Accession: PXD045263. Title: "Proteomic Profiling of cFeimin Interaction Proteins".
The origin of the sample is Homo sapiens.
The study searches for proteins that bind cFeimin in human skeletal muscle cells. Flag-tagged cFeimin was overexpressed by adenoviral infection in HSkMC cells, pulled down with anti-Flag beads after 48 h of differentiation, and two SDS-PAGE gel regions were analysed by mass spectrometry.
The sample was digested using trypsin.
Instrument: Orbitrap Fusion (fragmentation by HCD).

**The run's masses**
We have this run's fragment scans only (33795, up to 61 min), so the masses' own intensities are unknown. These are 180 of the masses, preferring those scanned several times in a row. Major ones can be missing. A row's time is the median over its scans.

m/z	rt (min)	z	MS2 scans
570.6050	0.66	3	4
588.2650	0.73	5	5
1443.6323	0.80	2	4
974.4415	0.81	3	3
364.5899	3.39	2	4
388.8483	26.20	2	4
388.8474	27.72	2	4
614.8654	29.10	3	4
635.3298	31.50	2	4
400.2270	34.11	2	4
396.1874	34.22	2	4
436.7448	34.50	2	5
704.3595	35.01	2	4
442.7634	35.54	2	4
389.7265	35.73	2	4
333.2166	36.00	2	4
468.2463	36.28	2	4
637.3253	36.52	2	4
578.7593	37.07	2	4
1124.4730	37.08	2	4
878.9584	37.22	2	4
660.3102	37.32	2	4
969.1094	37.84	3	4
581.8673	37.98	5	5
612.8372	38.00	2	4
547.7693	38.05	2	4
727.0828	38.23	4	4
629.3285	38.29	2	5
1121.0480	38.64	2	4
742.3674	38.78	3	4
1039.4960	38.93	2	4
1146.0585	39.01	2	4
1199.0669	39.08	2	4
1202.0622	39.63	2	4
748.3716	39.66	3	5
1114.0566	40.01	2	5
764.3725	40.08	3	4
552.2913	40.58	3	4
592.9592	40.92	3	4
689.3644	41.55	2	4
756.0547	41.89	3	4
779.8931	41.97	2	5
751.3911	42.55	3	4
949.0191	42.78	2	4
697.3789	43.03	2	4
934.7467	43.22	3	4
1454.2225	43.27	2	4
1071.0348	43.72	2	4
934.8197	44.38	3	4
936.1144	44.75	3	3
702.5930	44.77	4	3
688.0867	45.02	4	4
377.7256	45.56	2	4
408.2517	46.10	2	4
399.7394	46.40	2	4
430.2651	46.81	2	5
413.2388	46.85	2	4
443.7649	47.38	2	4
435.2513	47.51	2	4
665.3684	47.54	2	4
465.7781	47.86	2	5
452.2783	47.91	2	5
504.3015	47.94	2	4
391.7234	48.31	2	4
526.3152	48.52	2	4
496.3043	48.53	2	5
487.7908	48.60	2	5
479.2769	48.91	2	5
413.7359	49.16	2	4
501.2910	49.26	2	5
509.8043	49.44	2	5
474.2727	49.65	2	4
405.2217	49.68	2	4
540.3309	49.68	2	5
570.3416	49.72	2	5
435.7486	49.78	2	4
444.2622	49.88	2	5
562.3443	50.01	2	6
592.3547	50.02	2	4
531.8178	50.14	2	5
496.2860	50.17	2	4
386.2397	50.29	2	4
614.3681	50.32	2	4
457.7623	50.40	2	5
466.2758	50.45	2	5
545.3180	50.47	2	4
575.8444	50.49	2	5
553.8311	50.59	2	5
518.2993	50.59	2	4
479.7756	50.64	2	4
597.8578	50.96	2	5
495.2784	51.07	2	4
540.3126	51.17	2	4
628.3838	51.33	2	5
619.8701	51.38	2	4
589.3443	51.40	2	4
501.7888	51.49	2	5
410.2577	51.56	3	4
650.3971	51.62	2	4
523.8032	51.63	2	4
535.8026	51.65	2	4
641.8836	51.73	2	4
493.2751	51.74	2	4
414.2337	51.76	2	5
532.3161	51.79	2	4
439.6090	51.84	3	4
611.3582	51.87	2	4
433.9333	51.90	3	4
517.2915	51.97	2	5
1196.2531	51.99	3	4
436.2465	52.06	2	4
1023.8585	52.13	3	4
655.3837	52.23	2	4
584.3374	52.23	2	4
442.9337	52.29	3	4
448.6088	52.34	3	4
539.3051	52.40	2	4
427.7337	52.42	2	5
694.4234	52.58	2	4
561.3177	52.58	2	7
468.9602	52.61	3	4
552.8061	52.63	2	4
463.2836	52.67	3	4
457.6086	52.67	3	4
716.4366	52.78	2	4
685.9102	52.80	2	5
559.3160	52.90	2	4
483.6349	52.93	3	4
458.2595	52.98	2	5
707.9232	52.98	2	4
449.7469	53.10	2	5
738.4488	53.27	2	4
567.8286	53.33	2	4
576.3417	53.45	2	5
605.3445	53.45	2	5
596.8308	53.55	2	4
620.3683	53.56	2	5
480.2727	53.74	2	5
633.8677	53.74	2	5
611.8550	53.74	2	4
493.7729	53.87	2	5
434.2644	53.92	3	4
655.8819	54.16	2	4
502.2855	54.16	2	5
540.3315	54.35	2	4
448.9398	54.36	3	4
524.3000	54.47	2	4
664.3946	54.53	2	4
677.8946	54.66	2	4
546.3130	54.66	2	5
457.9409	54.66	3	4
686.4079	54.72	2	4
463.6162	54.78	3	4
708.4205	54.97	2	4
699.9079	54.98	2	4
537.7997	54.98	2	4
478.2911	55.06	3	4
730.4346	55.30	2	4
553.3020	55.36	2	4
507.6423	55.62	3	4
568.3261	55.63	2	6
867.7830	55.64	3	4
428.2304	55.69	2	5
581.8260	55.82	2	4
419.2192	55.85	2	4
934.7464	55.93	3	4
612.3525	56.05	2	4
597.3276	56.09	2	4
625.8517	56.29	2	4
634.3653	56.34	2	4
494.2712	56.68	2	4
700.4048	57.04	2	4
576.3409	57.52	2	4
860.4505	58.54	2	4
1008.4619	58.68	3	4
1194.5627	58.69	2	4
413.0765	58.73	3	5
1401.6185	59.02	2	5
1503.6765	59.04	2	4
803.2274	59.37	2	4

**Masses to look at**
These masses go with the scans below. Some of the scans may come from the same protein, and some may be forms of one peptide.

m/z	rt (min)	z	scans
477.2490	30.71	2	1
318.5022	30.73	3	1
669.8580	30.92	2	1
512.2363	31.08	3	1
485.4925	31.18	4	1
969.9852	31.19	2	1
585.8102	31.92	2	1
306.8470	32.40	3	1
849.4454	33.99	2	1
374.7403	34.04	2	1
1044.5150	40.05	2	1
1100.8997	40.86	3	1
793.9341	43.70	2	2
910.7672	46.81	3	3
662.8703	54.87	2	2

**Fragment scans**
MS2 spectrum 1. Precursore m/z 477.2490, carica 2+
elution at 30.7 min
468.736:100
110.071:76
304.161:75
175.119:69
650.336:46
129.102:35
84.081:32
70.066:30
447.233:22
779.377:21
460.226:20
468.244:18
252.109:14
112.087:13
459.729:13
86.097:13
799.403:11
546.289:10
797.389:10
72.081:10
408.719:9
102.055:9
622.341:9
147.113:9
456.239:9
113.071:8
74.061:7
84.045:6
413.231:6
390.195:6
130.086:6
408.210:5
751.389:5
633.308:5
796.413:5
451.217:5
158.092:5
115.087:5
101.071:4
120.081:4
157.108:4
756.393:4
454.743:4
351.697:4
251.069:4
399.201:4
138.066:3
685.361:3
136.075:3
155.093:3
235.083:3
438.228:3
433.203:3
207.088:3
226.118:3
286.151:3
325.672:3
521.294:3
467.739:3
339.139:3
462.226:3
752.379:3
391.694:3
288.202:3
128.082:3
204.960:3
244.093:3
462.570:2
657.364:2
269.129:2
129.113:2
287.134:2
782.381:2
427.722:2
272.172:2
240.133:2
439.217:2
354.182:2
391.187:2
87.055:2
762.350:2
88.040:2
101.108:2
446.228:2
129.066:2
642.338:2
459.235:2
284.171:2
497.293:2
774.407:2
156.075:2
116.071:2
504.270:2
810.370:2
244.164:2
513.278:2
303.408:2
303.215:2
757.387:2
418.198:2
Candidate: HNRLEER 99%
Source protein: Eukaryotic translation initiation factor 3 subunit A (EIF3A, Q14152)
Identified fragments: immonium E-H2O 84.045; immonium L/I 86.097; immonium N 87.055; immonium E 102.055; immonium H 110.071; immonium R-NH3 112.087; immonium R 129.113; y1-H2O 157.108; y1-NH3 158.092; y1 175.119; b2-NH3 235.083; b2 252.109; y2-H2O 286.151; y2-NH3 287.134; y2 304.161; b5++ 325.672; y5++ 351.697; b6++ 390.195; b3-NH3 391.187; b3 408.210; y6++ 408.719; y3 433.203; p-H2O++ 468.244; p-NH3++ 468.736; b4-NH3 504.270; internal NRLE 513.278; b4 521.294; y4 546.289; a5 622.341; b5-NH3 633.308; b5 650.336; y5-NH3 685.361; b6-NH3 762.350; b6 779.377; y6-NH3 799.403

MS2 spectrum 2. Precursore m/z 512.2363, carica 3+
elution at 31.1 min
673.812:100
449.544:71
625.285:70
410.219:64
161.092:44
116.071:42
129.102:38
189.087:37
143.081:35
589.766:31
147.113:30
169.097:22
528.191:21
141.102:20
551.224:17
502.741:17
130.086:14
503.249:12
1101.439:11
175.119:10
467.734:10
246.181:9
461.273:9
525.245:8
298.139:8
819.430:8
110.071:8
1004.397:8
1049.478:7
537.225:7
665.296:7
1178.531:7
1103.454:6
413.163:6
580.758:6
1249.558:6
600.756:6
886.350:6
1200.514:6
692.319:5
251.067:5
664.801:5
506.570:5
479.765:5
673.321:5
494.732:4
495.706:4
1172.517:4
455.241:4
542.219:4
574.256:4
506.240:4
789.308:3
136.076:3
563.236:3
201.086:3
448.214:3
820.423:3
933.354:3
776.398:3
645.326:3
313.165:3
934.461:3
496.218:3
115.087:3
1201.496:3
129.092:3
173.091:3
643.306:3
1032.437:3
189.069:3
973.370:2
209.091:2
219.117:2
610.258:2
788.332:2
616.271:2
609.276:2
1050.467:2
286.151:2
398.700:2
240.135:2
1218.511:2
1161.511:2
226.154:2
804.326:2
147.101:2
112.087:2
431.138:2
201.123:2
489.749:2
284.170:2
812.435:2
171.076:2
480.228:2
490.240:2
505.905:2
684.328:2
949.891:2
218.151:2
Candidate: STPAEDDSRDSQVK 99%
Source protein: LIM domain and actin-binding protein 1 (LIMA1, Q9UHB6)
Identified fragments: immonium R-NH3 112.087; y1-H2O 129.102; y1-NH3 130.086; internal PA-CO 141.102; y1 147.113; a2 161.092; internal PA 169.097; b2-H2O 171.076; internal AE-CO 173.091; b2 189.087; internal AE 201.086; y2 246.181; internal PAE 298.139; y7++ 410.219; internal PAED 413.163; internal AEDD 431.138; y12+++ 449.544; y4 461.273; y8++ 467.734; y9++ 525.245; internal PAEDD 528.191; y10-H2O++ 580.758; y10++ 589.766; y11++ 625.285; y12-H2O++ 664.801; y12-NH3++ 665.296; y12++ 673.812; y7 819.430; y8 934.461; y9 1049.478; y10-NH3 1161.511; y10 1178.531; y11 1249.558

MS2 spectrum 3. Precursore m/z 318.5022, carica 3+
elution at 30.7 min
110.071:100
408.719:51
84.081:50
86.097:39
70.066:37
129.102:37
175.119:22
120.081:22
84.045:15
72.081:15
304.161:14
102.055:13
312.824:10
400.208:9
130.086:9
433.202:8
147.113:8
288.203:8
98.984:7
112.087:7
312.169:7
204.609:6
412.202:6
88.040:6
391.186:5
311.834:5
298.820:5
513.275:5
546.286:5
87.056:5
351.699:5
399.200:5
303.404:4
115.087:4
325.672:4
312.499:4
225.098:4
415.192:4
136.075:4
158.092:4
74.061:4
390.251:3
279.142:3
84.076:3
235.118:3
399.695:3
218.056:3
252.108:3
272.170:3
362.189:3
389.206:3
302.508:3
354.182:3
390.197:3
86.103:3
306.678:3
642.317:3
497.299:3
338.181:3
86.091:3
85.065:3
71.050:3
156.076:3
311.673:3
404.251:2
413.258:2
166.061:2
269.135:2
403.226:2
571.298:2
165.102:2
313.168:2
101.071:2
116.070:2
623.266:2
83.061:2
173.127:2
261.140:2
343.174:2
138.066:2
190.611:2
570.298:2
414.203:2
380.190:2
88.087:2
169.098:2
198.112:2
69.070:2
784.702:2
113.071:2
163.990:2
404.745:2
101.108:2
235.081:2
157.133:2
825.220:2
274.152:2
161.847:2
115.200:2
Same neutral mass as scan 1, in a different charge state and at about the same time. Recurring here: that scan's b5++, b6++, y1, y2, y3, y4, y5++ and y6++.
Candidate: HNRLEER 99%
Source protein: Eukaryotic translation initiation factor 3 subunit A (EIF3A, Q14152)
Identified fragments: immonium E-H2O 84.045; immonium L/I 86.097; immonium N 87.056; immonium E 102.055; immonium H 110.071; immonium R-NH3 112.087; y1-NH3 158.092; y1 175.119; b3++ 204.609; b2-NH3 235.081; b2 252.108; y2 304.161; p-H2O+++ 312.499; p-NH3+++ 312.824; b5++ 325.672; y5++ 351.699; b6++ 390.197; b3-NH3 391.186; y6-NH3++ 400.208; y6++ 408.719; y3-H2O 415.192; y3 433.202; internal NRLE 513.275; y4 546.286

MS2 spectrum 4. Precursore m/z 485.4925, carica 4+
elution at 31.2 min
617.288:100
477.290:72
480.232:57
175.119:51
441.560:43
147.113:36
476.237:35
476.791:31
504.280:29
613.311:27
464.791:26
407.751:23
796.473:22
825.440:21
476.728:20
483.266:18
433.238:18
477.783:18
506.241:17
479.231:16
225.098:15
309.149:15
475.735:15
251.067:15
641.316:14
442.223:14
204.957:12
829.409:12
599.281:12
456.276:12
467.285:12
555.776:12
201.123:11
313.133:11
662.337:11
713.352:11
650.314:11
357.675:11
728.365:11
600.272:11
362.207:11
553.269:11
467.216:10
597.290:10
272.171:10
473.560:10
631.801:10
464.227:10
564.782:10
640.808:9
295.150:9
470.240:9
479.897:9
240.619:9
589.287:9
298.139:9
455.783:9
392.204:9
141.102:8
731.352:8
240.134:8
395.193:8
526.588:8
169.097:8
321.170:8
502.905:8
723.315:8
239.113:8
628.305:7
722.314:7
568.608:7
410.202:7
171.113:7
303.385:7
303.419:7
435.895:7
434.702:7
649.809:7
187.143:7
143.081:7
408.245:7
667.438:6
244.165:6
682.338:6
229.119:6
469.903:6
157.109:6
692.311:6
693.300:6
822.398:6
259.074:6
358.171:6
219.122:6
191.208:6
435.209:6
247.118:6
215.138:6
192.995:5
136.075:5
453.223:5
Candidate: HRADHPPAEVTSHAASGAK 99%
Source protein: LIM domain and actin-binding protein 1 (LIMA1, Q9UHB6)
Identified fragments: y1 147.113; y2-NH3 201.123; b4++ 240.619; internal PAE 298.139; b5++ 309.149; y7++ 321.170; b6++ 357.675; y4 362.207; internal PPAE 395.193; y5 433.238; y14+++ 441.560; b13+++ 479.231; b4 480.232; b14+++ 502.905; y6 504.280; b9++ 506.241; b15+++ 526.588; b10++ 555.776; y12++ 564.782; b11-H2O++ 597.290; b5-H2O 599.281; b5-NH3 600.272; y13++ 613.311; b5 617.288; b12-H2O++ 640.808; b12++ 649.809; b12++ iso1 650.314; y8 728.365; y9 829.409

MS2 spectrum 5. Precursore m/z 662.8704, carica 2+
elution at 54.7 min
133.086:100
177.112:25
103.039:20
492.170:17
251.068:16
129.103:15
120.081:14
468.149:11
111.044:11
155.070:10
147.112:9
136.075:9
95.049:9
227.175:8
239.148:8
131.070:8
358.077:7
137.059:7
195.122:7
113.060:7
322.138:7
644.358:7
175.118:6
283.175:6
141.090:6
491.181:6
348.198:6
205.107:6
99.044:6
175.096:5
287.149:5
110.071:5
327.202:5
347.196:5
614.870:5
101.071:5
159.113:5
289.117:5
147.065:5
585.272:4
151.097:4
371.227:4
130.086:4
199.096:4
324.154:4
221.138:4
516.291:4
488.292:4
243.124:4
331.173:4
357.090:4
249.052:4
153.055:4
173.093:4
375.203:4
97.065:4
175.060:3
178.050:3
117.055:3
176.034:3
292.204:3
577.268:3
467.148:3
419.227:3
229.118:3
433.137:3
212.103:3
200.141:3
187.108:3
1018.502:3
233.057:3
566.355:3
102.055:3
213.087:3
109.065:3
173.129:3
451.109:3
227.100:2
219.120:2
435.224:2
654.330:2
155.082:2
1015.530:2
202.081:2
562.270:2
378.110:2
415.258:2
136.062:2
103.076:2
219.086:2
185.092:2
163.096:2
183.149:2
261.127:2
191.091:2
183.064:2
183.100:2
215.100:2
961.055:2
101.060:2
Candidate: unknown

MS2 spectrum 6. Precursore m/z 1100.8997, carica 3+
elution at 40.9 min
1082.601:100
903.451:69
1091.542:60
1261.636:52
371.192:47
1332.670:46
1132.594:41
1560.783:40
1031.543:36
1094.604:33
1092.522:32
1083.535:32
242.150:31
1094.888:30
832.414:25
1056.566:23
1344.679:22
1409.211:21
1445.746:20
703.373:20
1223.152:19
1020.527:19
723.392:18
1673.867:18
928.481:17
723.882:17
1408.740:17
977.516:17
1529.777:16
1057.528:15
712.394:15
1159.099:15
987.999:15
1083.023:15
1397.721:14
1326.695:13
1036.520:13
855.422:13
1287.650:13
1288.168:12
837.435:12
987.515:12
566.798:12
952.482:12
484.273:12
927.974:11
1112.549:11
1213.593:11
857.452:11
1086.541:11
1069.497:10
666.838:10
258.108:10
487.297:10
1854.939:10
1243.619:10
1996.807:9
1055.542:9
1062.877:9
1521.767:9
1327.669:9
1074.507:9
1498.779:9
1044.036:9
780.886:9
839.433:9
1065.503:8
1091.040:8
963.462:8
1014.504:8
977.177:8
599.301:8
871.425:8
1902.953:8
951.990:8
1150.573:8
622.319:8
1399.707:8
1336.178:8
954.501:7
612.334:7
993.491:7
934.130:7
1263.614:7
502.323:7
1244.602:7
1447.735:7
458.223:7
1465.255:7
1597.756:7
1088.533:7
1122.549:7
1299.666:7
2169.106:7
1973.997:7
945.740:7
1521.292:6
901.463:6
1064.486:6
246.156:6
Candidate: IQELQNEKETLATQLDLAETKAESEQLAR selected as M+1 99%
Source protein: Rho-associated protein kinase 1 (ROCK1, Q13464)
Identified fragments: b2 242.150; y2 246.156; internal QE 258.108; b3 371.192; internal TQLD 458.223; b4 484.273; y4 487.297; y10++ 566.798; b5 612.334; y11-H2O++ 622.319; y12++ 666.838; y6 703.373; y13++ 723.392; y14++ 780.886; y7 832.414; y15++ 837.435; b7 855.422; y16++ 901.463; y8 903.451; b16++ 927.974; b16++ iso1 928.481; y17++ 951.990; y26+++ 977.177; y26+++ iso1 977.516; y18++ 987.515; y9-NH3 1014.504; y9 1031.543; y19++ 1044.036; y28+++ 1062.877; p-NH3+++ 1094.888; b9 1112.549; y10 1132.594; y21-NH3++ 1150.573; y21++ 1159.099; b10 1213.593; y22++ 1223.152; y11-H2O 1243.619; y11-NH3 1244.602; y11 1261.636; y23++ 1287.650; b11 1326.695; y12 1332.670; y24-NH3++ 1336.178; y24++ 1344.679; b12 1397.721; y25-H2O++ 1399.707; y13 1445.746; y26++ 1465.255; b13 1498.779; y27++ 1529.777; y14 1560.783; y15 1673.867; b16 1854.939; y17 1902.953; y18 1973.997

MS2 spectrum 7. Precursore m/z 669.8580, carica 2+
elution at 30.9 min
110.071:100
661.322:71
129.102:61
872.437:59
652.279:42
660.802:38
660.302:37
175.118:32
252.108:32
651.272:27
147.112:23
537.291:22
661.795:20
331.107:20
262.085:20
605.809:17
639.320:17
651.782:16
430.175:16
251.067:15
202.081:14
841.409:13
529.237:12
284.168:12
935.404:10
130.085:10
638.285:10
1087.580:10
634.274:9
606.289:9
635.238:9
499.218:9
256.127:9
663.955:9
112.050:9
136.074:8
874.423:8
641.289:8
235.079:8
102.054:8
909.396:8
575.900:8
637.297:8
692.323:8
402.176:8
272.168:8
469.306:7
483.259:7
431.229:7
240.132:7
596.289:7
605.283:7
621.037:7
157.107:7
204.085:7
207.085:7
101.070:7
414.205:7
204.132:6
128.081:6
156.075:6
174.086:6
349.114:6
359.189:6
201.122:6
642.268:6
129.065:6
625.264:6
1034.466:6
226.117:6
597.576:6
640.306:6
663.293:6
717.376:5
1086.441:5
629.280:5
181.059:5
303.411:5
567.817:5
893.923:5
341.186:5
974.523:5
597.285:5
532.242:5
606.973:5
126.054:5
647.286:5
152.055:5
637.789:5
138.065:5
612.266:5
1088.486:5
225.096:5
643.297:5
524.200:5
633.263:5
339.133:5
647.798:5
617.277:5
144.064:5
Candidate: HNLEKVEGERK 90%
Source protein: Rho-associated protein kinase 1 (ROCK1, Q13464)
Identified fragments: immonium E 102.054; immonium H 110.071; y1-H2O 129.102; y1-NH3 130.085; y1 147.112; b2-NH3 235.079; b2 252.108; y6 717.376; y8 974.523

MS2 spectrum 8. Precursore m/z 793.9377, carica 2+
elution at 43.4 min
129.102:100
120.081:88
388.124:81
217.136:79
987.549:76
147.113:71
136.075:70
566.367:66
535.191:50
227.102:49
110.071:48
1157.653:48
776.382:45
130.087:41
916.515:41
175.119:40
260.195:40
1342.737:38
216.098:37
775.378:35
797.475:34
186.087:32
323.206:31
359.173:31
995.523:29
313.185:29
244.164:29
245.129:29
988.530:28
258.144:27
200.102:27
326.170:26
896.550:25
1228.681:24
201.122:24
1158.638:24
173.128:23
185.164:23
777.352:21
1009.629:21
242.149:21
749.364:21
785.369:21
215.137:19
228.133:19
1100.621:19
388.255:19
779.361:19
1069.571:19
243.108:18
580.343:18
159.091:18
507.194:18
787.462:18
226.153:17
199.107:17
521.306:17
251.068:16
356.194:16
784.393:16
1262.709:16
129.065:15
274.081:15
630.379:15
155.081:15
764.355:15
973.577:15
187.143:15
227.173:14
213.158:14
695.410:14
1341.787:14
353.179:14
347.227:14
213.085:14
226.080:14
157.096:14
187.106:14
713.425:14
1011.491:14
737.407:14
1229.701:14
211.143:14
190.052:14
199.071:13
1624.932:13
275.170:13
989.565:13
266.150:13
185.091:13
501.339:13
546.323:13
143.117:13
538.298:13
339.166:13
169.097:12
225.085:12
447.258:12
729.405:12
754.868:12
Candidate: MINAGLAEQLQASLK 99%
Source protein: Sal-like protein 1 (SALL1, Q9NSC2)
Identified fragments: y1-H2O 129.102; y1-NH3 130.087; y1 147.113; a2 217.136; internal AGL 242.149; internal NAG 243.108; b2 245.129; y2 260.195; internal LQA 313.185; y3 347.227; internal INAG 356.194; b3 359.173; y5 546.323; y7 787.462; y8 916.515; y9 987.549; y10 1100.621; y11 1157.653; y12 1228.681; y13 1342.737

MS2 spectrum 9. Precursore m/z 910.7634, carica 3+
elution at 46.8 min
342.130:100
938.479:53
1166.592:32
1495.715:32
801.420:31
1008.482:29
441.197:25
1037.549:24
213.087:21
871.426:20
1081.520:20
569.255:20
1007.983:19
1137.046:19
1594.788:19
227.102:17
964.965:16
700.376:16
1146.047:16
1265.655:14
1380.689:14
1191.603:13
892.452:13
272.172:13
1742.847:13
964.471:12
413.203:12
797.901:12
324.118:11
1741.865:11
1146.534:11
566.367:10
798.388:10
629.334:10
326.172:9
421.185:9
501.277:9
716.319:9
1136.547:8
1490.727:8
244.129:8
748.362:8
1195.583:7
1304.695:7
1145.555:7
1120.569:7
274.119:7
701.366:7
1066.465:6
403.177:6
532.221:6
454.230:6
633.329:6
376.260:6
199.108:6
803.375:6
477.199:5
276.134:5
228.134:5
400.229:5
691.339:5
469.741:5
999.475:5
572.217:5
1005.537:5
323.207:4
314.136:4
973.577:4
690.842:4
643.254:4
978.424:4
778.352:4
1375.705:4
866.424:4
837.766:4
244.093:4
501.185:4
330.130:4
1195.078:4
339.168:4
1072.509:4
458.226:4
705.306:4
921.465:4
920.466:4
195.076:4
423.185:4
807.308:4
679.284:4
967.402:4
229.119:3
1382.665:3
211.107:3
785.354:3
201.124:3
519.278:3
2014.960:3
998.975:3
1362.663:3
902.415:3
Candidate: DPEVQFSWFVDDVEVHTAQTQPR 99%
Identified fragments: b2-H2O 195.076; internal PE-CO 199.108; internal EV-CO 201.124; internal EV-H2O 211.107; b2 213.087; internal PE 227.102; internal VQ 228.134; internal EV 229.119; y2 272.172; internal SW 274.119; internal QF 276.134; a3 314.136; b3-H2O 324.118; internal PEV 326.172; internal VDD 330.130; b3 342.130; y3 400.229; internal FSW-H2O 403.177; a4 413.203; internal FSW 421.185; b4-H2O 423.185; b4 441.197; internal PEVQ 454.230; y8++ 469.741; internal FVDD 477.199; y4 501.277; y9++ 519.278; b5 569.255; y5 629.334; y11++ 633.329; y12++ 690.842; y12++ iso1 691.339; y6 700.376; b6 716.319; y13++ 748.362; b7-H2O 785.354; y14++ 797.901; y7 801.420; y15++ 871.426; y8-H2O 920.466; y8-NH3 921.465; y8 938.479; y16++ 964.471; y16++ iso1 964.965; y17-H2O++ 998.975; y17-NH3++ 999.475; y17++ 1007.983; y17++ iso1 1008.482; y9 1037.549; y18-H2O++ 1072.509; y18++ 1081.520; y19-H2O++ 1136.547; y19-NH3++ 1137.046; y19++ 1145.555; y19++ iso1 1146.047; y10 1166.592; y20++ 1195.078; y20++ iso1 1195.583; y11 1265.655; y12-H2O 1362.663; y12 1380.689; y13 1495.715; y14 1594.788; y15 1741.865; y17 2014.960

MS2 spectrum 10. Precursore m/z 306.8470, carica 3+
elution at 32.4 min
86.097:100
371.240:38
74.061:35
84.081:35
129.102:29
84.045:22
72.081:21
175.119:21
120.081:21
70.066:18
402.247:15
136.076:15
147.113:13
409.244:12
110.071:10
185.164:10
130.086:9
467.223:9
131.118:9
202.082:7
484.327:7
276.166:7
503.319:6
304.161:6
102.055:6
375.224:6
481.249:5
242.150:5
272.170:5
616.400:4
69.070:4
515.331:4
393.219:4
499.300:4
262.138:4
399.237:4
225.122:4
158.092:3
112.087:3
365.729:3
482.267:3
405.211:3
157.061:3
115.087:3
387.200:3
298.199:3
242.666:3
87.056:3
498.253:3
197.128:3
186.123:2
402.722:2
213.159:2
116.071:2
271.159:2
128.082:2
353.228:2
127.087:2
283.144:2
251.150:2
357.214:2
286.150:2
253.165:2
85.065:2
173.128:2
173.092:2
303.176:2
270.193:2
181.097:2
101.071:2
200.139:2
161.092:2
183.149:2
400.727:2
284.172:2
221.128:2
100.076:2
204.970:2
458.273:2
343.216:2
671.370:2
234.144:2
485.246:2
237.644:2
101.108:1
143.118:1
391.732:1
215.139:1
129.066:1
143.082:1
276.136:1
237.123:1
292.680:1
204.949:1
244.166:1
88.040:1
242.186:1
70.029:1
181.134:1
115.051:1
Candidate: TSNIKLDK 99%
Source protein: Rho-associated protein kinase 1 (ROCK1, Q13464)
Identified fragments: y1++ 74.061; immonium K-NH3 84.081; immonium L/I 86.097; immonium N 87.056; immonium D 88.040; immonium K 101.108; y1-H2O 129.102; y1-NH3 130.086; y1 147.113; a2 161.092; y2 262.138; y3-H2O 357.214; y6++ 365.729; y3 375.224; y7-NH3++ 400.727; y7++ 409.244; y4 503.319; y5 616.400

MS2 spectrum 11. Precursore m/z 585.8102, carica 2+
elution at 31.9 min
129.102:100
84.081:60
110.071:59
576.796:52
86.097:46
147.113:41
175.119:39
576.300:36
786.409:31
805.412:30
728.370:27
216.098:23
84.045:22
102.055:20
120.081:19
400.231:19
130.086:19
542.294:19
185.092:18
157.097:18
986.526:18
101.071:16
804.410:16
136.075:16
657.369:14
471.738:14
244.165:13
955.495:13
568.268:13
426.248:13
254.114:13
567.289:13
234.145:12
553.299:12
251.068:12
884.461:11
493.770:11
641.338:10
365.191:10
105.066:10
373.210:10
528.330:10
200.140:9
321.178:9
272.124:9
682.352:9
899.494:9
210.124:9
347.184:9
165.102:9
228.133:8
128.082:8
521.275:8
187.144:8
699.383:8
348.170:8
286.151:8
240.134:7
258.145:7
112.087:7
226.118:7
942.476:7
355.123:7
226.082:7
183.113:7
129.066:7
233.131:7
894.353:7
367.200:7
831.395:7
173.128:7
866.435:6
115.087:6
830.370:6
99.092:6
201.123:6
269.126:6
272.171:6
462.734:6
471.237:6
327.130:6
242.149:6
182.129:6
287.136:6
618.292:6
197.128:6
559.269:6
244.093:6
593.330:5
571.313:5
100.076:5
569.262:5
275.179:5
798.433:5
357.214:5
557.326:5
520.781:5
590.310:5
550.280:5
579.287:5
Candidate: SPSIEEKPQR 99%
Source protein: Sal-like protein 1 (SALL1, Q9NSC2)
Identified fragments: immonium E-H2O 84.045; immonium K-NH3 84.081; immonium L/I 86.097; immonium Q 101.071; immonium E 102.055; immonium R-NH3 112.087; a2 157.097; y1 175.119; b2 185.092; b3-H2O 254.114; b3 272.124; y2-NH3 286.151; b4-H2O 367.200; y3 400.231; y8++ 493.770; y4 528.330; y9++ 542.294; p-H2O++ 576.796; y5 657.369; y6 786.409; y7 899.494; y8 986.526

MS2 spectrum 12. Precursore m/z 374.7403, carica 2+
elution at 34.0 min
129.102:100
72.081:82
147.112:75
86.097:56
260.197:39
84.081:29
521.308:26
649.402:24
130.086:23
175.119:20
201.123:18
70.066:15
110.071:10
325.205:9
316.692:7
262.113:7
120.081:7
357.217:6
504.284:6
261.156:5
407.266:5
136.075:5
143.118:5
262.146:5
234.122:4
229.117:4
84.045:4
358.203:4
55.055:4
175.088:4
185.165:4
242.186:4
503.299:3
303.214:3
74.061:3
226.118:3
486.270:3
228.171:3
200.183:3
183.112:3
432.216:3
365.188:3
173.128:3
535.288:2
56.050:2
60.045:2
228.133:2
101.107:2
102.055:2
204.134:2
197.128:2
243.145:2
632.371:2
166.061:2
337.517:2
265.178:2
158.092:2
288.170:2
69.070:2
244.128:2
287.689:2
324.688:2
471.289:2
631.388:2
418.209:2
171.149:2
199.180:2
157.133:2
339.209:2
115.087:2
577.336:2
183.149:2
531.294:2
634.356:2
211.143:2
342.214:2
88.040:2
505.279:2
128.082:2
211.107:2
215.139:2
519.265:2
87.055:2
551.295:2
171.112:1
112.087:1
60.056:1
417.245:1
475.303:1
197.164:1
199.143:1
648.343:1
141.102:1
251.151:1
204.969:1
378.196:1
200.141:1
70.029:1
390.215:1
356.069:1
Candidate: unassigned

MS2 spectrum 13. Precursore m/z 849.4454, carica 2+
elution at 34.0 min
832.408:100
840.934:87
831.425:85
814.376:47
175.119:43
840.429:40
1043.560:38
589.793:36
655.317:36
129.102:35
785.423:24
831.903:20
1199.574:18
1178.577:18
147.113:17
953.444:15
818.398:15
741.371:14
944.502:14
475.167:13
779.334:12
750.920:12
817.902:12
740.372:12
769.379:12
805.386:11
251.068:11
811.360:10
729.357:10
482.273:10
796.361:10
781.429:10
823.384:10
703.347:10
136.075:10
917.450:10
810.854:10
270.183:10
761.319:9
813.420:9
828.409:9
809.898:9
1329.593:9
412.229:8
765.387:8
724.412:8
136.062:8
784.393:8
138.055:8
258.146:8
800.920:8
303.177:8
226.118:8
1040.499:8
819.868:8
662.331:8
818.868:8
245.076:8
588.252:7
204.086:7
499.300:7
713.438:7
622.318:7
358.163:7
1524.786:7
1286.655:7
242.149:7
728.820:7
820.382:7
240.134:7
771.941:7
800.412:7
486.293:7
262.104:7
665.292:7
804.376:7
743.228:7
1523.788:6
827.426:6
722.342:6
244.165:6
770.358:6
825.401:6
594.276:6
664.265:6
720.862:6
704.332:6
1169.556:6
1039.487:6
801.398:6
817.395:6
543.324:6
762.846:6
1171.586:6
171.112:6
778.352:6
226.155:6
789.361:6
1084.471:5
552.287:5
Candidate: APSRQDVYGPQPQVR 99%
Source protein: Catenin delta-1 (CTNND1, O60716)
Identified fragments: immonium Y 136.075; y1 175.119; b4 412.229; y4-NH3 482.273; y4 499.300; b6 655.317; b13-NH3++ 704.332; y6 724.412; y13++ 765.387; y7 781.429; p-H2O++ 840.429; p-NH3++ 840.934; b8 917.450; y8 944.502; y9 1043.560; a11 1171.586; b11 1199.574; y11 1286.655; b14 1523.788; b14 iso1 1524.786

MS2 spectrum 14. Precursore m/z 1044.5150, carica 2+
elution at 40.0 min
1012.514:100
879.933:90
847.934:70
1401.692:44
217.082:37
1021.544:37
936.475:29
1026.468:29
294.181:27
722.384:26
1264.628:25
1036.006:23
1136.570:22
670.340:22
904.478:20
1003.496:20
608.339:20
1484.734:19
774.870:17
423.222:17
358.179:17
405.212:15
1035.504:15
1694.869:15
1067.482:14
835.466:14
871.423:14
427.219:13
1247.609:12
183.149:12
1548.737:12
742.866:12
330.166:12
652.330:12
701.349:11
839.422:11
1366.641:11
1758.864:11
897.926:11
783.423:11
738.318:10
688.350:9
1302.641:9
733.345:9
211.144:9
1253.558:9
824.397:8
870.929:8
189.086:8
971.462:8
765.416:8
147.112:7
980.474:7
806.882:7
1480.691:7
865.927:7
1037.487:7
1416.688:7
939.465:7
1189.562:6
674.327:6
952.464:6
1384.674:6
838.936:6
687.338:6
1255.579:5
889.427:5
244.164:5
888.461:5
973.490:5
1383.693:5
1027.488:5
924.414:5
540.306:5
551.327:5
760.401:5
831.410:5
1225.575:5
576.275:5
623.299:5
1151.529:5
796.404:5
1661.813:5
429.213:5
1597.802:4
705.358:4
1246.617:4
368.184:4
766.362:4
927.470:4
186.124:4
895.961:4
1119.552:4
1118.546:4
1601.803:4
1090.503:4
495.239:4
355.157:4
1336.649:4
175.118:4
Candidate: SELPIM(+15.99)HQDWLNGKEFK 99%
Identified fragments: y1 147.112; internal LP-CO 183.149; internal GK 186.124; a2 189.086; internal LP 211.144; b2 217.082; y2 294.181; b3 330.166; internal PIM(+15.99) 358.179; y3-H2O 405.212; y3 423.222; b4 427.219; internal PIM(+15.99)H 495.239; b5 540.306; y5 608.339; internal PIM(+15.99)HQ 623.299; b6 687.338; y11++ 701.349; y6-NH3 705.358; y6 722.384; internal PIM(+15.99)HQD 738.318; y12-CH4SO++ 742.866; b7-CH4SO 760.401; y12-NH3++ 766.362; y12++ 774.870; a7 796.404; b7 824.397; y13++ 831.410; y7 835.466; y14-CH4SO++ 847.934; y14-H2O++ 870.929; y14-NH3++ 871.423; y14++ 879.933; b8-CH4SO 888.461; b15++ 897.926; y15-CH4SO++ 904.478; y15-H2O++ 927.470; y15++ 936.475; b8 952.464; b16++ 971.462; p-CH4SO++ 1012.514; y8 1021.544; p-H2O++ 1035.504; p-NH3++ 1036.006; b9 1067.482; y9-NH3 1119.552; y9 1136.570; b10-CH4SO 1189.562; a10 1225.575; y10-H2O 1246.617; y10-NH3 1247.609; b10 1253.558; y10 1264.628; b11-CH4SO 1302.641; b11 1366.641; y11-H2O 1383.693; y11-NH3 1384.674; y11 1401.692; b12-CH4SO 1416.688; b12 1480.691; y12-CH4SO 1484.734; y12 1548.737; y13-CH4SO 1597.802; b14-CH4SO 1601.803; y13 1661.813; y14-CH4SO 1694.869; y14 1758.864

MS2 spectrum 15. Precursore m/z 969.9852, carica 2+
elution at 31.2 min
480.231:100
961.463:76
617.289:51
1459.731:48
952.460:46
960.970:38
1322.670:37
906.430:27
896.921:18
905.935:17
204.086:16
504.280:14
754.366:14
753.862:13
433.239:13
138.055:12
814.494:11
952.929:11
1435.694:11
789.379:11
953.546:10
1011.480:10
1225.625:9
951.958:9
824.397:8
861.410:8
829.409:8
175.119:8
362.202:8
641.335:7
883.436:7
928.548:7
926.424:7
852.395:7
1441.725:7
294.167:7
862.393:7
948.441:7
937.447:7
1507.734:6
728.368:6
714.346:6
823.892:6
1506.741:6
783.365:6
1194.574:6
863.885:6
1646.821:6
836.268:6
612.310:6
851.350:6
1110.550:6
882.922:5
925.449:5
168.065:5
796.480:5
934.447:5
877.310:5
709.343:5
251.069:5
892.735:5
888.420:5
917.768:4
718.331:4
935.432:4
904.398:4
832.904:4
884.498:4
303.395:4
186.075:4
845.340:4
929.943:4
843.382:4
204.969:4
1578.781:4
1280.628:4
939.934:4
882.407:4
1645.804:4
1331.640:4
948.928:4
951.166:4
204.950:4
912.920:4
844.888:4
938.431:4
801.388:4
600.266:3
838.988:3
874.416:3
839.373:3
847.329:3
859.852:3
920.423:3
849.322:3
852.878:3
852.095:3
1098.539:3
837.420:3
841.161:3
The same neutral mass as scan 4, in a different charge state and at about the same time. The peaks in common include scan 4's b4, b5, y4, y5, y6, y8 and y9.
Candidate: HRADHPPAEVTSHAASGAK 99%
Source protein: LIM domain and actin-binding protein 1 (LIMA1, Q9UHB6)
Identified fragments: b2 294.167; y4 362.202; y5 433.239; b4 480.231; y6 504.280; b5-NH3 600.266; b5 617.289; y7 641.335; b13-H2O++ 709.343; b6 714.346; b13++ 718.331; y8 728.368; b14++ 753.862; b14++ iso1 754.366; b15++ 789.379; b16-H2O++ 823.892; b16-NH3++ 824.397; y9 829.409; b16++ 832.904; b17-H2O++ 852.395; b17++ 861.410; b18-NH3++ 888.420; b18++ 896.921; p-H2O++ 960.970; p-NH3++ 961.463; b9 1011.480; b10 1110.550; b11-NH3 1194.574; y13 1225.625; b12-H2O 1280.628; y14 1322.670; b13 1435.694; y15-H2O 1441.725; y15 1459.731; b14 1506.741; b14 iso1 1507.734; y17 1645.804; y17 iso1 1646.821

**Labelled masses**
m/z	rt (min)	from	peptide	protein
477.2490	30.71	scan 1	HNRLEER	EIF3A
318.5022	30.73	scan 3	HNRLEER	EIF3A
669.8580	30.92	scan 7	HNLEKVEGERK	ROCK1
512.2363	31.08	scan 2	STPAEDDSRDSQVK	LIMA1
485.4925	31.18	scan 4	HRADHPPAEVTSHAASGAK	LIMA1
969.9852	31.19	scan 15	HRADHPPAEVTSHAASGAK	LIMA1
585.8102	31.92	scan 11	SPSIEEKPQR	SALL1
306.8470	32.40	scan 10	TSNIKLDK	ROCK1
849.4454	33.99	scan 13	APSRQDVYGPQPQVR	CTNND1
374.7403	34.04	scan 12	unlabelled	-
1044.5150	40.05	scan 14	SELPIM(+15.99)HQDWLNGKEFK	-
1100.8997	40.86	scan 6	IQELQNEKETLATQLDLAETKAESEQLAR selected as M+1	ROCK1
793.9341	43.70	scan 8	MINAGLAEQLQASLK	SALL1
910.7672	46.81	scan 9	DPEVQFSWFVDDVEVHTAQTQPR	-
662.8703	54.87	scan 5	unlabelled	-

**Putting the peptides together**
- Scans 2, 4 and 15: 2 peptides of LIM domain and actin-binding protein 1 (LIMA1, Q9UHB6). These scans cover residues 99-117 and 336-349 of its 759 residues.
- Scans 6, 7 and 10: 3 peptides of Rho-associated protein kinase 1 (ROCK1, Q13464). These scans cover residues 455-462, 643-653 and 878-906 of its 1354 residues.
- Scans 8 and 11: 2 peptides of Sal-like protein 1 (SALL1, Q9NSC2). These scans cover residues 872-886 and 941-950 of its 1324 residues.